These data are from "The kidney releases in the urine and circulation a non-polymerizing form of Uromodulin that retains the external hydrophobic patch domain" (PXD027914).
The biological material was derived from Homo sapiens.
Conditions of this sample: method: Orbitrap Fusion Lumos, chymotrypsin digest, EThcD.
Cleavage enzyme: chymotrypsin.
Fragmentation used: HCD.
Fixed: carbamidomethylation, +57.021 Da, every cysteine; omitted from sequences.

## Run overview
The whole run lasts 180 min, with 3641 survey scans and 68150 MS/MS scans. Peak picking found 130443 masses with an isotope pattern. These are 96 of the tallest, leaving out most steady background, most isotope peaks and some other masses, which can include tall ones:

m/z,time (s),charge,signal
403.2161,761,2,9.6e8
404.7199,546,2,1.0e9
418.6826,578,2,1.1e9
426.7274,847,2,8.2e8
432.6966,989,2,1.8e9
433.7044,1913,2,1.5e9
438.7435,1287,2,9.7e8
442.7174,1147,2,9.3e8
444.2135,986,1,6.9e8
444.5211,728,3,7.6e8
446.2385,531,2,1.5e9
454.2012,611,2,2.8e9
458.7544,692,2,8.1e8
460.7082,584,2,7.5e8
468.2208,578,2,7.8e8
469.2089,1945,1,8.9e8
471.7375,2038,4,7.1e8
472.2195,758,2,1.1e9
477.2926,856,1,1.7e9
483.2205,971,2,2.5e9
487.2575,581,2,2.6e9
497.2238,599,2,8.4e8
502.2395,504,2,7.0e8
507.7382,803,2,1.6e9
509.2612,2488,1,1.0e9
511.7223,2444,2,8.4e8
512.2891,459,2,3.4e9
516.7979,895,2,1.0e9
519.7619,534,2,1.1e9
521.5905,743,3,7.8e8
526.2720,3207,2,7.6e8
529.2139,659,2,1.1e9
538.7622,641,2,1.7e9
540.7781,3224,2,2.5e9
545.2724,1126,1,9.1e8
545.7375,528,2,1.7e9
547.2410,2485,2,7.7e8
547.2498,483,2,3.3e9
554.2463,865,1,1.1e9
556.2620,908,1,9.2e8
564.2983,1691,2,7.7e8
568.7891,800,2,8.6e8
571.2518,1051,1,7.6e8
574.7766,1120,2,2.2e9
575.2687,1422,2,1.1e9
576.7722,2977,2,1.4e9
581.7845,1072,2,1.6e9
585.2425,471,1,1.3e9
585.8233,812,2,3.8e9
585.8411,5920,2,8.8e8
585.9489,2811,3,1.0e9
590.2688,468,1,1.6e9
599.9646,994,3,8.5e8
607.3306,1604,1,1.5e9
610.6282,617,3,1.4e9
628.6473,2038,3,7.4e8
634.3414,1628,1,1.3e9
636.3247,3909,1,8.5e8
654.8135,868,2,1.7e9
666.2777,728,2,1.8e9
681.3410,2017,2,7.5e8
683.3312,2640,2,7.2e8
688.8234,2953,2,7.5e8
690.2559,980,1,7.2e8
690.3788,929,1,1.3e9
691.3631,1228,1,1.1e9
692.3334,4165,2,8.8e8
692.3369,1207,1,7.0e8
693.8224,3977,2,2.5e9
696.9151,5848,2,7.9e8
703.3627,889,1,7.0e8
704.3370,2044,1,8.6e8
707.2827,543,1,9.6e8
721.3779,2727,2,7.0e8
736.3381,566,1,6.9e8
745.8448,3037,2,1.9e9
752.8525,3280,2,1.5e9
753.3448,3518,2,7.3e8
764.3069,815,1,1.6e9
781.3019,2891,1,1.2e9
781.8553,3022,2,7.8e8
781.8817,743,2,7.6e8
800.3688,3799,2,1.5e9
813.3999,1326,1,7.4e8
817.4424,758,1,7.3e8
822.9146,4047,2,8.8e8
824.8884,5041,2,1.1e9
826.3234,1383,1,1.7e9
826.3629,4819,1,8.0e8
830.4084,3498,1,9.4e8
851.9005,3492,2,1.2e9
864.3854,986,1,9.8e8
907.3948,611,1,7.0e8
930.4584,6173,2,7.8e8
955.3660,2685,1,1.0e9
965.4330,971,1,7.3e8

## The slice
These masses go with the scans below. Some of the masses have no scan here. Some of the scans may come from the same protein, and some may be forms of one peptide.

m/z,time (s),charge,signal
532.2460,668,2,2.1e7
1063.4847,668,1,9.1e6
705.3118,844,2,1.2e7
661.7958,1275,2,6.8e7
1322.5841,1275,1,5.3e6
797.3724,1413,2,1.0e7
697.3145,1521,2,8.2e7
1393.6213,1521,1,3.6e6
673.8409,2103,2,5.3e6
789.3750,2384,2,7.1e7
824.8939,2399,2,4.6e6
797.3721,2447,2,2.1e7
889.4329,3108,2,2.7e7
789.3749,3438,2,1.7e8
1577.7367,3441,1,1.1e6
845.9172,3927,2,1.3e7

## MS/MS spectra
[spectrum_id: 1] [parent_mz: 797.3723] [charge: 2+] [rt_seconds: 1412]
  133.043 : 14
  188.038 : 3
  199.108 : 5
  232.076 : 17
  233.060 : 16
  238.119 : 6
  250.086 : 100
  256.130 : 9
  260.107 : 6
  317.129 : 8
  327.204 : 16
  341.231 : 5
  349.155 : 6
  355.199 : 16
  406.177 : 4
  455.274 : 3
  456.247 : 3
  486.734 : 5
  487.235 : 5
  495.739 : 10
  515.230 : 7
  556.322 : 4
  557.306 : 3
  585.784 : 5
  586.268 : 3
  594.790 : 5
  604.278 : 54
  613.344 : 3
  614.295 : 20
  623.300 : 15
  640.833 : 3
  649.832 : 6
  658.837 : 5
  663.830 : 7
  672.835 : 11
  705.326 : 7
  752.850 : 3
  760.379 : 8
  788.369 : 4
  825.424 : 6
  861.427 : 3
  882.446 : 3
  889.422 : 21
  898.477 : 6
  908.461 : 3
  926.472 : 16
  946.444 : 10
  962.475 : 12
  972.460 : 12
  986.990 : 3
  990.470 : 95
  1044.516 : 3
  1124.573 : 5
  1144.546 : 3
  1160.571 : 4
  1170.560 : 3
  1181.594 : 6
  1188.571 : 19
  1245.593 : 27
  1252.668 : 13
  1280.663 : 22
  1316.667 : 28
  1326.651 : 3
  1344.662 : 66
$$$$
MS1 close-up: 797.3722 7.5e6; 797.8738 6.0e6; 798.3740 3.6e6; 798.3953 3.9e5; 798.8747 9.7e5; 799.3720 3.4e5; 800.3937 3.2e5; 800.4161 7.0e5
Putative IDs: {"ALRNTGM(+15.99)ETPTGVCA": 0.99}
Labelled peaks: y2 (250.086), y3 (349.155), y4 (406.177), y6 (604.278), y7 (705.326), b3 (341.231), b4 (455.274), b5 (556.322), b6 (613.344), b7 (760.379), b8 (889.422), b9 (990.470), b9^2 (495.739), b11 (1188.571), b11^2 (594.790), b12 (1245.593), b12^2 (623.300), b13 (1344.662), b13^2 (672.835), b14^2 (752.850), y2-H2O (232.076), y6-H2O (586.268), b8-CH4SO (825.424), b9-CH4SO (926.472), b9-H2O (972.460), b9-H2O^2 (486.734), b11-CH4SO (1124.573), b11-H2O (1170.560), b11-H2O^2 (585.784), b12-CH4SO (1181.594), b12-H2O^2 (614.295), b13-CH4SO (1280.663), b13-H2O (1326.651), b13-H2O^2 (663.830), a8 (861.427), a9 (962.475), a11 (1160.571), a13 (1316.667), precursor-H2O^2 (788.369), int TP (199.108), int PTG-H2O (238.119), int PTG (256.130), int VC (260.107), int GVC (317.129), int PTGV (355.199), int PTGVC (515.230), imm(C(cam)) (133.043), b9-H2O^2+i (487.235)

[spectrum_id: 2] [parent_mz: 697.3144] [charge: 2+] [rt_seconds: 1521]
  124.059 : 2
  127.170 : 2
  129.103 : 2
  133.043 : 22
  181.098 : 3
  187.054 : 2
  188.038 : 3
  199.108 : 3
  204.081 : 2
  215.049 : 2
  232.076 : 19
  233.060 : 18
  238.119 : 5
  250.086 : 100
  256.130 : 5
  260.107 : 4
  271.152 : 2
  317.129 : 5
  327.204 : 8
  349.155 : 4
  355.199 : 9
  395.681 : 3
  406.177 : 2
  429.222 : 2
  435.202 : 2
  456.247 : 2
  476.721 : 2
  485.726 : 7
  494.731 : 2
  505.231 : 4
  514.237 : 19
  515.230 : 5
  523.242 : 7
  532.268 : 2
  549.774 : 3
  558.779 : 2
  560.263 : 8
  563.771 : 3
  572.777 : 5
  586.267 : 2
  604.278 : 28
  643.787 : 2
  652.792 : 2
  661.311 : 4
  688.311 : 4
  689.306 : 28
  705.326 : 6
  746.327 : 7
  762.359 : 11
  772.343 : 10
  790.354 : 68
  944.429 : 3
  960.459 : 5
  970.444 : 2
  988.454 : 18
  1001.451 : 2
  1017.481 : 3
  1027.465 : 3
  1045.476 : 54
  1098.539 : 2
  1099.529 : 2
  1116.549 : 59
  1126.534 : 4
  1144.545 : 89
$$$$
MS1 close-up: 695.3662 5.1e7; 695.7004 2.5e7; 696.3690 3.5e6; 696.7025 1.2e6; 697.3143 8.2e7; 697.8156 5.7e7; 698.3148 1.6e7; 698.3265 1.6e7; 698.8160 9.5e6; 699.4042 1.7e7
Relative to scan 1, the neutral mass is about 200.12 Da lighter. Shared peaks include that scan's y2, y3, y4, y6 and y7. Moved by the same mass, divided by the ion's charge: that scan's b7 to 560.263 (b5 here), b8 to 689.306 (b6 here), b9 to 790.354 (b7 here), b9^2 to 395.681 (b7^2 here), b11 to 988.454 (b9 here).
Putative IDs: {"RNTGMETPTGVCA": 0.99}
Labelled peaks: y2 (250.086), y3 (349.155), y4 (406.177), y6 (604.278), y7 (705.326), b2 (271.152), b4 (429.222), b5 (560.263), b6 (689.306), b7 (790.354), b7^2 (395.681), b9 (988.454), b9^2 (494.731), b10 (1045.476), b10^2 (523.242), b11 (1144.545), b11^2 (572.777), b12^2 (652.792), y2-H2O (232.076), y6-H2O (586.267), b7-H2O (772.343), b8-H2O^2 (435.202), b9-H2O (970.444), b9-H2O^2 (485.726), b10-H2O (1027.465), b10-H2O^2 (514.237), b11-H2O (1126.534), b11-H2O^2 (563.771), b12-H2O^2 (643.787), a5 (532.268), a6 (661.311), a7 (762.359), a9 (960.459), a10 (1017.481), a11 (1116.549), precursor-H2O^2 (688.311), int TP-H2O (181.098), int TP (199.108), int PTG-H2O (238.119), int PTG (256.130), int VC (260.107), int GVC (317.129), int PTGV (355.199), int PTGVC (515.230), imm(C(cam)) (133.043)

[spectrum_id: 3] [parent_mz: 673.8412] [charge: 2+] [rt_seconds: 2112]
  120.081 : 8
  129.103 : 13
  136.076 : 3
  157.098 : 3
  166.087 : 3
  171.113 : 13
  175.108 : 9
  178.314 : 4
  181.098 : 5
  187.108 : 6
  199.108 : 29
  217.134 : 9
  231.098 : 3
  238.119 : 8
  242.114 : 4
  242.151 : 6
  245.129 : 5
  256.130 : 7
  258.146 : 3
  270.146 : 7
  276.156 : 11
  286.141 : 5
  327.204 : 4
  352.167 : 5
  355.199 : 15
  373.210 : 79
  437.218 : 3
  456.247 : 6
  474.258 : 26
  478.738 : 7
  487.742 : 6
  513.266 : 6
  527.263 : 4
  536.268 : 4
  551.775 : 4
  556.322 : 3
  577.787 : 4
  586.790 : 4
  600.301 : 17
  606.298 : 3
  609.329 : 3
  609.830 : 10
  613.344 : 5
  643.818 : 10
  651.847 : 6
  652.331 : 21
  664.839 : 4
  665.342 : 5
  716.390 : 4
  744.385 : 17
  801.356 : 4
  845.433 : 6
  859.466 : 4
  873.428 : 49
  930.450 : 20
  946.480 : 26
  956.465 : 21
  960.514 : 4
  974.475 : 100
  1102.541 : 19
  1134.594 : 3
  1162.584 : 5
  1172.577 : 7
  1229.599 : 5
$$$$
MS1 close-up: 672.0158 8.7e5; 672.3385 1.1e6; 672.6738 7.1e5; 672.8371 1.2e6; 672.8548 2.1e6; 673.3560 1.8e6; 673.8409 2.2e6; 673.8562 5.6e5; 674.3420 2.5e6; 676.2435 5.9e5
Putative IDs: {"ALRNTGMETPTGV": 0.99}
Labelled peaks: y2 (175.108), y3 (276.156), y4 (373.210), y5 (474.258), b5 (556.322), b6 (613.344), b7 (744.385), b8 (873.428), b8^2 (437.218), b9 (974.475), b9^2 (487.742), b10^2 (536.268), b11 (1172.577), b11^2 (586.790), b12 (1229.599), y2-H2O (157.098), y3-H2O (258.146), y4-H2O (355.199), y5-H2O (456.247), b9-H2O (956.465), b9-H2O^2 (478.738), b10-H2O^2 (527.263), b11-H2O^2 (577.787), b12-H2O^2 (606.298), a7 (716.390), a8 (845.433), a9 (946.480), precursor-H2O^2 (664.839), int TP-CO (171.113), int TP-H2O (181.098), int TP (199.108), int ET (231.098), int PTG-H2O (238.119), int PTG (256.130), precursor-H2O^2+i (665.342)

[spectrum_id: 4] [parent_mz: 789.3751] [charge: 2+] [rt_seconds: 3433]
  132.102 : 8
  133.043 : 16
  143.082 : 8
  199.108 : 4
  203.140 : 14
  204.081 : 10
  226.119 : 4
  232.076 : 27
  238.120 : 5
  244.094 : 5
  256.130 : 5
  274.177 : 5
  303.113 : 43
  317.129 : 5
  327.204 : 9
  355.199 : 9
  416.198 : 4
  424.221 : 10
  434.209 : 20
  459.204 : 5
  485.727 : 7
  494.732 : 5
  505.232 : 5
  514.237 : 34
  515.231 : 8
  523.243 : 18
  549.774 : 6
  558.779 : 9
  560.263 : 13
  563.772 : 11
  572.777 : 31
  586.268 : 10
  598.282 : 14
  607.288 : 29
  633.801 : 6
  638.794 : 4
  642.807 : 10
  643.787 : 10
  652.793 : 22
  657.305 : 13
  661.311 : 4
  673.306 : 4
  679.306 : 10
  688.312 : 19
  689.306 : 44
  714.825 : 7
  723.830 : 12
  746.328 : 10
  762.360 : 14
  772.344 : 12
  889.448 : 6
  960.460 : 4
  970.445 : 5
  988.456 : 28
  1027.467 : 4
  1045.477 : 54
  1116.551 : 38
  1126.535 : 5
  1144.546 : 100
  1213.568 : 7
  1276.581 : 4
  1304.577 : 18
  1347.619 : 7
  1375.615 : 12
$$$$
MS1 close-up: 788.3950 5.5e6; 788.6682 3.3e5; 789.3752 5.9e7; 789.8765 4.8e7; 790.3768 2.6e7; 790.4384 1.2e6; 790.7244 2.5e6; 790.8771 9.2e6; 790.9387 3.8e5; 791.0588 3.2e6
Against scan 2, the neutral mass is about 184.12 Da heavier. Shared peaks include that scan's b6, b9, b9^2, b10, b10^2, b11, b11^2 and b12^2. Shifted by that mass: scan 2's y2 to 434.209 (y4 here), y7 to 889.448 (y9 here).
Putative IDs: {"RNTGMETPTGVCAAL": 0.99}
Labelled peaks: y1 (132.102), y2 (203.140), y3 (274.177), y4 (434.209), y9 (889.448), b5 (560.263), b6 (689.306), b9 (988.456), b9^2 (494.732), b10 (1045.477), b10^2 (523.243), b11 (1144.546), b11^2 (572.777), b12 (1304.577), b12^2 (652.793), b13 (1375.615), b13^2 (688.312), b14^2 (723.830), y4-H2O (416.198), b7-H2O (772.344), b9-H2O (970.445), b9-H2O^2 (485.727), b10-H2O (1027.467), b10-H2O^2 (514.237), b11-H2O (1126.535), b11-H2O^2 (563.772), b12-H2O^2 (643.787), b13-H2O^2 (679.306), b14-H2O^2 (714.825), a6 (661.311), a9 (960.460), a11 (1116.551), a12 (1276.581), a13 (1347.619), int AA (143.082), int TP (199.108), int CA-CO (204.081), int CA (232.076), int PTG-H2O (238.120), int PTG (256.130), int CAA (303.113), int GVC (317.129), int PTGV (355.199), int PTGVC (515.231), int PTGVCA (586.268), imm(C(cam)) (133.043)

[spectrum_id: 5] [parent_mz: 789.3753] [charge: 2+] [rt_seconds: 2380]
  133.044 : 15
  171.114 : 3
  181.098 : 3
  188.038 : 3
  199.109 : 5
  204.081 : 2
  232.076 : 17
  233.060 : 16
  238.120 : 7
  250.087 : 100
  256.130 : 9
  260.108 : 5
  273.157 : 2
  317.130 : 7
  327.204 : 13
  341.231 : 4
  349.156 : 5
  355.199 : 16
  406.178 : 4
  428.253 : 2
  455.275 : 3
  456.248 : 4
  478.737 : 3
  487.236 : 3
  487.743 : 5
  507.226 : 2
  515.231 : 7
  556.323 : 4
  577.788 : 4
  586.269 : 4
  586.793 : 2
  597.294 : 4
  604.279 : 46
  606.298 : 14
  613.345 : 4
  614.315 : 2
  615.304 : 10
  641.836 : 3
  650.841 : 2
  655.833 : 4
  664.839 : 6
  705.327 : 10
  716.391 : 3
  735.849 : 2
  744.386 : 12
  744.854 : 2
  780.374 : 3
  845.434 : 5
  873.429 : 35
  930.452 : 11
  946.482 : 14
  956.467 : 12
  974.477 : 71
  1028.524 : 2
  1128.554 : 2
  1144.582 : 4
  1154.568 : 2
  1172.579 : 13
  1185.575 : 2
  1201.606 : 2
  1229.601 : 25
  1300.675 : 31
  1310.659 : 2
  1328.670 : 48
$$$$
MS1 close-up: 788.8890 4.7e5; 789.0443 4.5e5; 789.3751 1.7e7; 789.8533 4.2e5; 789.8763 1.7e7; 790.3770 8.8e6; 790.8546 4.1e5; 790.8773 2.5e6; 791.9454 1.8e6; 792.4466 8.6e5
Against scan 1, this peptide measures about 15.99 Da lighter. Shared peaks include that scan's b4, b5, b6, y2, y3, y4, y6 and y7. Moved by the same mass, divided by the ion's charge: that scan's b7 to 744.386, b8 to 873.429, b9 to 974.477, b9^2 to 487.743, b11 to 1172.579.
Putative IDs: {"ALRNTGMETPTGVCA": 0.99}
Labelled peaks: y2 (250.087), y3 (349.156), y4 (406.178), y5 (507.226), y6 (604.279), y7 (705.327), b3 (341.231), b4 (455.275), b5 (556.323), b6 (613.345), b7 (744.386), b8 (873.429), b9 (974.477), b9^2 (487.743), b11 (1172.579), b11^2 (586.793), b12 (1229.601), b12^2 (615.304), b13 (1328.670), b13^2 (664.839), b14^2 (744.854), y2-H2O (232.076), y6-H2O (586.269), b9-H2O (956.467), b9-H2O^2 (478.737), b11-H2O (1154.568), b11-H2O^2 (577.788), b12-H2O^2 (606.298), b13-H2O (1310.659), b13-H2O^2 (655.833), b14-H2O^2 (735.849), a7 (716.391), a8 (845.434), a9 (946.482), a11 (1144.582), a12 (1201.606), a13 (1300.675), precursor-H2O^2 (780.374), int TP-CO (171.114), int TP-H2O (181.098), int TP (199.109), int PTG-H2O (238.120), int PTG (256.130), int VC (260.108), int GVC (317.130), int PTGV (355.199), int PTGVC (515.231), imm(C(cam)) (133.044)

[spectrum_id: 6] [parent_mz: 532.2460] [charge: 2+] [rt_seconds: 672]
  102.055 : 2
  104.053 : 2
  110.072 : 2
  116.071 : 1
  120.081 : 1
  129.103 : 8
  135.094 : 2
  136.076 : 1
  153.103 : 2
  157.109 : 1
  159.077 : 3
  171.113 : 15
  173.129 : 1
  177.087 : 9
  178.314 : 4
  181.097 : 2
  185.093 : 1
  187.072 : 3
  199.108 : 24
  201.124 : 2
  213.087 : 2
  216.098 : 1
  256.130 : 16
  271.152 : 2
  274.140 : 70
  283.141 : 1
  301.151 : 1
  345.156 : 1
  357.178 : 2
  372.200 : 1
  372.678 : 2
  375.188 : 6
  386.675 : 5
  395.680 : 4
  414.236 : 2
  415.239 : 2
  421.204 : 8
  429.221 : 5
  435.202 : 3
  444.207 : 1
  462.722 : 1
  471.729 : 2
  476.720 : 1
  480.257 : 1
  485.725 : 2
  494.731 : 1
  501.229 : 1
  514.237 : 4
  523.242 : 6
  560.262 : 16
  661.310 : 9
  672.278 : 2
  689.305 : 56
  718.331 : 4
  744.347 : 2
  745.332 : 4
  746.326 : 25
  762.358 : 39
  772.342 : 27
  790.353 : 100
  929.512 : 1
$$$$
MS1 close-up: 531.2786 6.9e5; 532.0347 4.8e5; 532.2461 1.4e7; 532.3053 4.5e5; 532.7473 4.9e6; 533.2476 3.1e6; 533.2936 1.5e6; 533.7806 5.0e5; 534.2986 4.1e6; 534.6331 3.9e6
Relative to scan 2, the neutral mass is about 330.14 Da lighter. The peaks in common include that scan's b2, b4, b5, b6, b7, b7^2 and b9^2. Shifted by that mass: that scan's y6 to 274.140 (y3 here), y7 to 375.188 (y4 here).
Putative IDs: {"RNTGMETPTG": 0.99}
Labelled peaks: y2 (177.087), y3 (274.140), y4 (375.188), b2 (271.152), b3 (372.200), b4 (429.221), b5 (560.262), b6 (689.305), b6^2 (345.156), b7 (790.353), b7^2 (395.680), b8^2 (444.207), b9^2 (494.731), y2-H2O (159.077), y3-H2O (256.130), y4-H2O (357.178), b6-NH3 (672.278), b7-H2O (772.342), b7-H2O^2 (386.675), b8-H2O^2 (435.202), b9-H2O^2 (485.725), a6 (661.310), a7 (762.358), precursor-H2O^2 (523.242), int TP-CO (171.113), int TP-H2O (181.097), int TP (199.108), int NT (216.098), imm(E) (102.055), imm(M) (104.053)

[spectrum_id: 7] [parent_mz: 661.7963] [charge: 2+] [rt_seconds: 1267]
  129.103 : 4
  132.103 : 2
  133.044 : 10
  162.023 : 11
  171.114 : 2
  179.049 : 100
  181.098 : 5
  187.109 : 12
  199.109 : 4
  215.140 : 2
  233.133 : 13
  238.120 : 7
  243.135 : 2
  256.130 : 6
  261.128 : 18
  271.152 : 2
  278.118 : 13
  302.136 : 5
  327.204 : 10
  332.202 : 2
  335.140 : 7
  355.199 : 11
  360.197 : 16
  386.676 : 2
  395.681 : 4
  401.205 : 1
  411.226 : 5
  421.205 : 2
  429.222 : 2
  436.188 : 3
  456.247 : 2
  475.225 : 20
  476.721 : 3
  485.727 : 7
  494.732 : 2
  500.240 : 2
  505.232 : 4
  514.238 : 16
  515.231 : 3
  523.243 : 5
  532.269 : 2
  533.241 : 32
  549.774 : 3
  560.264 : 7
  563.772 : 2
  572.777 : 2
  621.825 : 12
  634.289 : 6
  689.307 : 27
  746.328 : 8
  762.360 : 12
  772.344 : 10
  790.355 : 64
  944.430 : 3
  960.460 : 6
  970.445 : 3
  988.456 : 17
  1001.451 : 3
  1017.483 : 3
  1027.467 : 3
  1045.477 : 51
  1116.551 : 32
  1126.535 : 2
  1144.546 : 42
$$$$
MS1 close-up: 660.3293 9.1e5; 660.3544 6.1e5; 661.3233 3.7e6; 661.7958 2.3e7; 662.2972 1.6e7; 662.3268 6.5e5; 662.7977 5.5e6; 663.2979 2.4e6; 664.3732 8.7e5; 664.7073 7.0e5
Relative to scan 2, this peptide measures about 71.04 Da lighter. Shared peaks include scan 2's b7, b7^2, b9, b9^2, b10, b10^2, b11 and b11^2. Moved by the same mass: scan 2's y2 to 179.049 (y1 here), y3 to 278.118 (y2 here), y4 to 335.140 (y3 here), y6 to 533.241 (y5 here), y7 to 634.289 (y6 here).
Putative IDs: {"RNTGMETPTGVC": 0.99}
Labelled peaks: y1 (179.049), y2 (278.118), y3 (335.140), y4 (436.188), y5 (533.241), y6 (634.289), b2 (271.152), b4 (429.222), b5 (560.264), b6 (689.307), b7 (790.355), b7^2 (395.681), b9 (988.456), b9^2 (494.732), b10 (1045.477), b10^2 (523.243), b11 (1144.546), b11^2 (572.777), y5-H2O (515.231), b7-H2O (772.344), b7-H2O^2 (386.676), b9-H2O (970.445), b9-H2O^2 (485.727), b10-H2O (1027.467), b10-H2O^2 (514.238), b11-H2O (1126.535), b11-H2O^2 (563.772), a5 (532.269), a7 (762.360), a9 (960.460), a10 (1017.483), a11 (1116.551), int TP-CO (171.114), int TP-H2O (181.098), int TP (199.109), int PTG-H2O (238.120), int PTG (256.130), int PTGV (355.199), imm(C(cam)) (133.044)

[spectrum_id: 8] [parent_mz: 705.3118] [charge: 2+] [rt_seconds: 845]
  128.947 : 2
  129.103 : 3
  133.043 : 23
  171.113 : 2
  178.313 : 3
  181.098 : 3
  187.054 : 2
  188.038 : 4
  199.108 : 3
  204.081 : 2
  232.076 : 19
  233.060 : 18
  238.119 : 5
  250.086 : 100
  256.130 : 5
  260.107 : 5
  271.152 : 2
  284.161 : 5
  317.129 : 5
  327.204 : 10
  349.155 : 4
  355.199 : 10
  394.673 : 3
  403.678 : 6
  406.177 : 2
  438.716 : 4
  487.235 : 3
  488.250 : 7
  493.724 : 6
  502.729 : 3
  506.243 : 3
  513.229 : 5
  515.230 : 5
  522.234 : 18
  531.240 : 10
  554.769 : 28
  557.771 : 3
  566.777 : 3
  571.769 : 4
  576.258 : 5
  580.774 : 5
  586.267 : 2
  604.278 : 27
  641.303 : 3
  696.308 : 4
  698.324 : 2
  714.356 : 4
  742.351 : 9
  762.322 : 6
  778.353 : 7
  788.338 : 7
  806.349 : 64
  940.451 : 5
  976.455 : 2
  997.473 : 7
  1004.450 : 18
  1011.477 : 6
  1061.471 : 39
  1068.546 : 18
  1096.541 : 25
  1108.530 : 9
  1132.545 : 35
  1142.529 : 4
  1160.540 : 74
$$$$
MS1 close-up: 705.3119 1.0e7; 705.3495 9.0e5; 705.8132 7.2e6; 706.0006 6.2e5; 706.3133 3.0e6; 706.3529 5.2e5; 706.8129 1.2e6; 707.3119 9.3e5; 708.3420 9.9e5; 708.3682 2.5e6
Relative to scan 2, the neutral mass is about 15.99 Da heavier. Recurring here: that scan's b2, y2, y3, y4 and y6. Moved by the same mass, divided by the ion's charge: that scan's b5 to 576.258, b7 to 806.349, b7^2 to 403.678, b9 to 1004.450, b9^2 to 502.729.
Putative IDs: {"RNTGM(+15.99)ETPTGVCA": 0.99}
Labelled peaks: y2 (250.086), y3 (349.155), y4 (406.177), y6 (604.278), b2 (271.152), b5 (576.258), b7 (806.349), b7^2 (403.678), b9 (1004.450), b9^2 (502.729), b10 (1061.471), b10^2 (531.240), b11 (1160.540), b11^2 (580.774), y2-H2O (232.076), y6-H2O (586.267), b6-CH4SO (641.303), b7-CH4SO (742.351), b7-H2O (788.338), b7-H2O^2 (394.673), b9-CH4SO (940.451), b9-H2O^2 (493.724), b10-CH4SO (997.473), b10-H2O^2 (522.234), b11-CH4SO (1096.541), b11-H2O (1142.529), b11-H2O^2 (571.769), a7 (778.353), a9 (976.455), a11 (1132.545), precursor-H2O^2 (696.308), int TP-CO (171.113), int TP-H2O (181.098), int TP (199.108), int PTG-H2O (238.119), int PTG (256.130), int VC (260.107), int GVC (317.129), int PTGV (355.199), int PTGVC (515.230), imm(C(cam)) (133.043)

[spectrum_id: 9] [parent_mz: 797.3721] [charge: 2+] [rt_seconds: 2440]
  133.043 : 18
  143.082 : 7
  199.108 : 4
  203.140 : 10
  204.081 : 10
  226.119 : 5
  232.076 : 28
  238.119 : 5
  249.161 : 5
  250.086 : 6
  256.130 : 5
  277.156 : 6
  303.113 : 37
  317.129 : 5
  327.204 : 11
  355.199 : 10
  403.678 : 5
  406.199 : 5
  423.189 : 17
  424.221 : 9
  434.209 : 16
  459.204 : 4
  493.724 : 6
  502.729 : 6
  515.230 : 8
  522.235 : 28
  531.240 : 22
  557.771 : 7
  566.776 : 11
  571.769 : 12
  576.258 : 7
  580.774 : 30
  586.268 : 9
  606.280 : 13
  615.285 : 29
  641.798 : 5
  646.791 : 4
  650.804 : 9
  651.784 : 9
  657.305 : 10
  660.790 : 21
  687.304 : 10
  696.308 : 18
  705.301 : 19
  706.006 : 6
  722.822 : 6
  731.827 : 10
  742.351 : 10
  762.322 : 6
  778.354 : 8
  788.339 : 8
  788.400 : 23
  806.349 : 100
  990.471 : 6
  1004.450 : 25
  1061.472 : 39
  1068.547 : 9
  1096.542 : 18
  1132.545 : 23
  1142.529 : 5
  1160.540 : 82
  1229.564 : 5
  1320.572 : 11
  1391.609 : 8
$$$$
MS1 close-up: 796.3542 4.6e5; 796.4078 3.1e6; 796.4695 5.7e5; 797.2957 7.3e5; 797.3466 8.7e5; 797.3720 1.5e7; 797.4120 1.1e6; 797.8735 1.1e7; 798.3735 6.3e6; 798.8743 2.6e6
Compared with scan 4, this peptide measures about 15.99 Da heavier. The peaks in common include that scan's y2 and y4. Moved by the same mass, divided by the ion's charge: that scan's b5 to 576.258, b6 to 705.301, b9 to 1004.450, b9^2 to 502.729, b10 to 1061.472.
Putative IDs: {"RNTGM(+15.99)ETPTGVCAAL": 0.99}
Labelled peaks: y2 (203.140), y4 (434.209), y8 (788.400), b5 (576.258), b6 (705.301), b7 (806.349), b7^2 (403.678), b9 (1004.450), b9^2 (502.729), b10 (1061.472), b10^2 (531.240), b11 (1160.540), b11^2 (580.774), b12 (1320.572), b12^2 (660.790), b13 (1391.609), b13^2 (696.308), b14^2 (731.827), b7-CH4SO (742.351), b7-H2O (788.339), b9-H2O^2 (493.724), b10-H2O^2 (522.235), b11-CH4SO (1096.542), b11-H2O (1142.529), b11-H2O^2 (571.769), b12-H2O^2 (651.784), b13-H2O^2 (687.304), b14-H2O^2 (722.822), a7 (778.354), a11 (1132.545), int AA (143.082), int TP (199.108), int CA-CO (204.081), int CA (232.076), int PTG-H2O (238.119), int PTG (256.130), int CAA (303.113), int GVC (317.129), int PTGV (355.199), int PTGVC (515.230), int PTGVCA (586.268), imm(C(cam)) (133.043)

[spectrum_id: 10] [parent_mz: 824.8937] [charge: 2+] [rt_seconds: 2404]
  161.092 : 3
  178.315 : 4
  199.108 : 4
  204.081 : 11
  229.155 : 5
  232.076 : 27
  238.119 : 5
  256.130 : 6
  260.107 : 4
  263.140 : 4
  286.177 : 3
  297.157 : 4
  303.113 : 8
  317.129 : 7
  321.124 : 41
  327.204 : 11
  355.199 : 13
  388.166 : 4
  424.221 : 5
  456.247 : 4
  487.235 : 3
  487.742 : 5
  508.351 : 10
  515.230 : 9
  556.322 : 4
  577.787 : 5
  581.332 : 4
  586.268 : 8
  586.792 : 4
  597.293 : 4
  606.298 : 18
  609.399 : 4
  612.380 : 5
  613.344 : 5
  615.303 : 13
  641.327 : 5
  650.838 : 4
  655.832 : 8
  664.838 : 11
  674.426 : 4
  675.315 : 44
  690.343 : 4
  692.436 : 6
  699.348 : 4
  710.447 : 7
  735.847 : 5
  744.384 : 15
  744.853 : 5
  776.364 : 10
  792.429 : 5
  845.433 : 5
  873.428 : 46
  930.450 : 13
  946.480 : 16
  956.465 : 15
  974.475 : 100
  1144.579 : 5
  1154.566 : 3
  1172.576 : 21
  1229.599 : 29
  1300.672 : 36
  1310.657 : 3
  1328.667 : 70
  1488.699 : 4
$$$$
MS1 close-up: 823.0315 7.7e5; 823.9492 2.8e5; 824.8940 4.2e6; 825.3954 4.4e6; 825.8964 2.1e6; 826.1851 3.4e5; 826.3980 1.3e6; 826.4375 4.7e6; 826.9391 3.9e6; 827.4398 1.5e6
Compared with scan 5, the neutral mass is about 71.04 Da heavier. The peaks in common include that scan's b9^2, b11, b11^2, b12, b12^2, b13, b13^2 and b14^2. Moved by the same mass: that scan's y2 to 321.124 (y3 here), y6 to 675.315 (y7 here), y7 to 776.364 (y8 here).
Putative IDs: {"ALRNTGMETPTGVCAA": 0.99}
Labelled peaks: y2 (161.092), y3 (321.124), y7 (675.315), y8 (776.364), b5 (556.322), b6 (613.344), b7 (744.384), b8 (873.428), b9 (974.475), b9^2 (487.742), b11 (1172.576), b11^2 (586.792), b12 (1229.599), b12^2 (615.303), b13 (1328.667), b13^2 (664.838), b14 (1488.699), b14^2 (744.853), y3-H2O (303.113), b9-H2O (956.465), b11-H2O (1154.566), b11-H2O^2 (577.787), b12-H2O^2 (606.298), b13-H2O (1310.657), b13-H2O^2 (655.832), b14-H2O^2 (735.847), a8 (845.433), a9 (946.480), a11 (1144.579), a13 (1300.672), int TP (199.108), int CA-CO (204.081), int CA (232.076), int PTG-H2O (238.119), int PTG (256.130), int VC (260.107), int GVC (317.129), int PTGV (355.199), int GVCA (388.166), int PTGVC (515.230), int PTGVCA (586.268)

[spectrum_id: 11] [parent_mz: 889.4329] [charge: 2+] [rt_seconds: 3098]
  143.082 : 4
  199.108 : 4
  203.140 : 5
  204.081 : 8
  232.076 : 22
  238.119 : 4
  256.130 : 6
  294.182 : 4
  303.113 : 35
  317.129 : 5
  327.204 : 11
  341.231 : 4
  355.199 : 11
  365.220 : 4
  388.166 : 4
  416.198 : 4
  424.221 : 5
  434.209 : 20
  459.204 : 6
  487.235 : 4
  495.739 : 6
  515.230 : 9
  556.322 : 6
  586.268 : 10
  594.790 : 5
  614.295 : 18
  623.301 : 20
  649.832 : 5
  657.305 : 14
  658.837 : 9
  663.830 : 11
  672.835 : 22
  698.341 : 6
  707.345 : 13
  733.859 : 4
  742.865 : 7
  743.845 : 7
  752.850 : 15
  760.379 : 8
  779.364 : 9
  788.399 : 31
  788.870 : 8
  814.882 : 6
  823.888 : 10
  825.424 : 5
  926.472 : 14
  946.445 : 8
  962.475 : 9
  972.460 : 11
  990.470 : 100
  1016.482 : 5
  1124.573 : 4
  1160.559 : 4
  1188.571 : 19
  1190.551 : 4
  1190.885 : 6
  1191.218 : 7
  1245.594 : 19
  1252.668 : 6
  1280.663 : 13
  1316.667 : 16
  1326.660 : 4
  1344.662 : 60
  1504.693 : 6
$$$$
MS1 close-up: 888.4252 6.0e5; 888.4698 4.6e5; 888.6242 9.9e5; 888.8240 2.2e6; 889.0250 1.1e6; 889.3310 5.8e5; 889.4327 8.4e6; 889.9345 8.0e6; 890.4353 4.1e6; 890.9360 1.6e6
Relative to scan 1, this peptide measures about 184.12 Da heavier. The peaks in common include scan 1's b9^2, b11, b11^2, b12, b12^2, b13, b13^2 and b14^2. Shifted by that mass: that scan's y2 to 434.209 (y4 here), y6 to 788.399 (y8 here).
Putative IDs: {"ALRNTGM(+15.99)ETPTGVCAAL": 0.99}
Labelled peaks: y2 (203.140), y4 (434.209), y8 (788.399), b3 (341.231), b5 (556.322), b7 (760.379), b9 (990.470), b9^2 (495.739), b11 (1188.571), b11^2 (594.790), b12 (1245.594), b12^2 (623.301), b13 (1344.662), b13^2 (672.835), b14 (1504.693), b14^2 (752.850), b16^2 (823.888), y4-H2O (416.198), b8-CH4SO (825.424), b9-CH4SO (926.472), b9-H2O (972.460), b11-CH4SO (1124.573), b12-H2O^2 (614.295), b13-CH4SO (1280.663), b13-H2O (1326.660), b13-H2O^2 (663.830), b14-H2O^2 (743.845), b15-H2O^2 (779.364), b16-H2O^2 (814.882), a9 (962.475), a13 (1316.667), int AA (143.082), int TP (199.108), int CA-CO (204.081), int CA (232.076), int PTG-H2O (238.119), int PTG (256.130), int CAA (303.113), int GVC (317.129), int PTGV (355.199), int GVCA (388.166), int PTGVC (515.230), int PTGVCA (586.268)

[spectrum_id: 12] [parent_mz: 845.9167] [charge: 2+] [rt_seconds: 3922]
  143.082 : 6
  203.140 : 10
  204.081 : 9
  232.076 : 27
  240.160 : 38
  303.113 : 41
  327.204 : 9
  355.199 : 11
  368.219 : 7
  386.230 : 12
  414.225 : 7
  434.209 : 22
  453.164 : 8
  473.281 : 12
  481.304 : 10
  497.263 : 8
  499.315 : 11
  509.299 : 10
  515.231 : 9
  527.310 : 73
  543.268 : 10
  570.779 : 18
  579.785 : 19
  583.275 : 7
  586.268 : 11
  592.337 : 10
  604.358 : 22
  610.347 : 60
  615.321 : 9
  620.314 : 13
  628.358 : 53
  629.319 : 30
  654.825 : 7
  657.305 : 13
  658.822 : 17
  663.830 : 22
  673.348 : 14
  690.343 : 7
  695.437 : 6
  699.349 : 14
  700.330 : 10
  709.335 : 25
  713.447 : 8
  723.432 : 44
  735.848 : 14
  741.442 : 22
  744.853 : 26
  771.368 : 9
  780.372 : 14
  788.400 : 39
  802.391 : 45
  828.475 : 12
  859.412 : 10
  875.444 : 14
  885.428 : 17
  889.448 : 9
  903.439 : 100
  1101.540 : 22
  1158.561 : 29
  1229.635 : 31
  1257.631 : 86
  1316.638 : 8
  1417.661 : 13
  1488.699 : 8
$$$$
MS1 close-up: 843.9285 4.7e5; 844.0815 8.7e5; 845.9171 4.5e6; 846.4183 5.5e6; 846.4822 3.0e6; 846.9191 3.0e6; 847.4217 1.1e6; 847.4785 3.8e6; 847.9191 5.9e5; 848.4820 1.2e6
Against scan 4, the neutral mass is about 113.08 Da heavier. The peaks in common include that scan's y2, y4 and y9. Moved by the same mass, divided by the ion's charge: scan 4's b5 to 673.348 (b6 here), b6 to 802.391 (b7 here), b9 to 1101.540 (b10 here), b10 to 1158.561 (b11 here), b10^2 to 579.785 (b11^2 here).
Putative IDs: {"LRNTGMETPTGVCAAL": 0.99}
Labelled peaks: y2 (203.140), y4 (434.209), y8 (788.400), y9 (889.448), b6 (673.348), b7 (802.391), b8 (903.439), b10 (1101.540), b11 (1158.561), b11^2 (579.785), b12 (1257.631), b12^2 (629.319), b13 (1417.661), b13^2 (709.335), b14 (1488.699), b14^2 (744.853), b15^2 (780.372), b8-H2O (885.428), b11-H2O^2 (570.779), b12-H2O^2 (620.314), b13-H2O^2 (700.330), b14-H2O^2 (735.848), b15-H2O^2 (771.368), a8 (875.444), a12 (1229.635), int AA (143.082), int CA-CO (204.081), int CA (232.076), int CAA (303.113), int PTGV (355.199), int PTGVC (515.231), int PTGVCA (586.268)

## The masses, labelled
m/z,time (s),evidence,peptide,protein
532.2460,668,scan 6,RNTGMETPTG,CD14
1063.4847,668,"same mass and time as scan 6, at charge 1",RNTGMETPTG,CD14
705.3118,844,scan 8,RNTGM(+15.99)ETPTGVCA,CD14
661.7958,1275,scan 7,RNTGMETPTGVC,CD14
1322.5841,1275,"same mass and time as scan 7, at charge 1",RNTGMETPTGVC,CD14
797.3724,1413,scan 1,ALRNTGM(+15.99)ETPTGVCA,CD14
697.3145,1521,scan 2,RNTGMETPTGVCA,CD14
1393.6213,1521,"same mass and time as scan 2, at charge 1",RNTGMETPTGVCA,CD14
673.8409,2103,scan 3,ALRNTGMETPTGV,CD14
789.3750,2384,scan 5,ALRNTGMETPTGVCA,CD14
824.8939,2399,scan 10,ALRNTGMETPTGVCAA,CD14
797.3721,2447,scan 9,RNTGM(+15.99)ETPTGVCAAL,CD14
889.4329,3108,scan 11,ALRNTGM(+15.99)ETPTGVCAAL,CD14
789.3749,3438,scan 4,RNTGMETPTGVCAAL,CD14
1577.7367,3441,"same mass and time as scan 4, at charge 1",RNTGMETPTGVCAAL,CD14
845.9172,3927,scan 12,LRNTGMETPTGVCAAL,CD14

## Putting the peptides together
- Scans 1, 2, 3, 4, 5, 6, 7, 8, 9, 10, 11 and 12: 9 peptides of Monocyte differentiation antigen CD14 (CD14, P08571). These scans cover residues 228-244 of its 375 residues.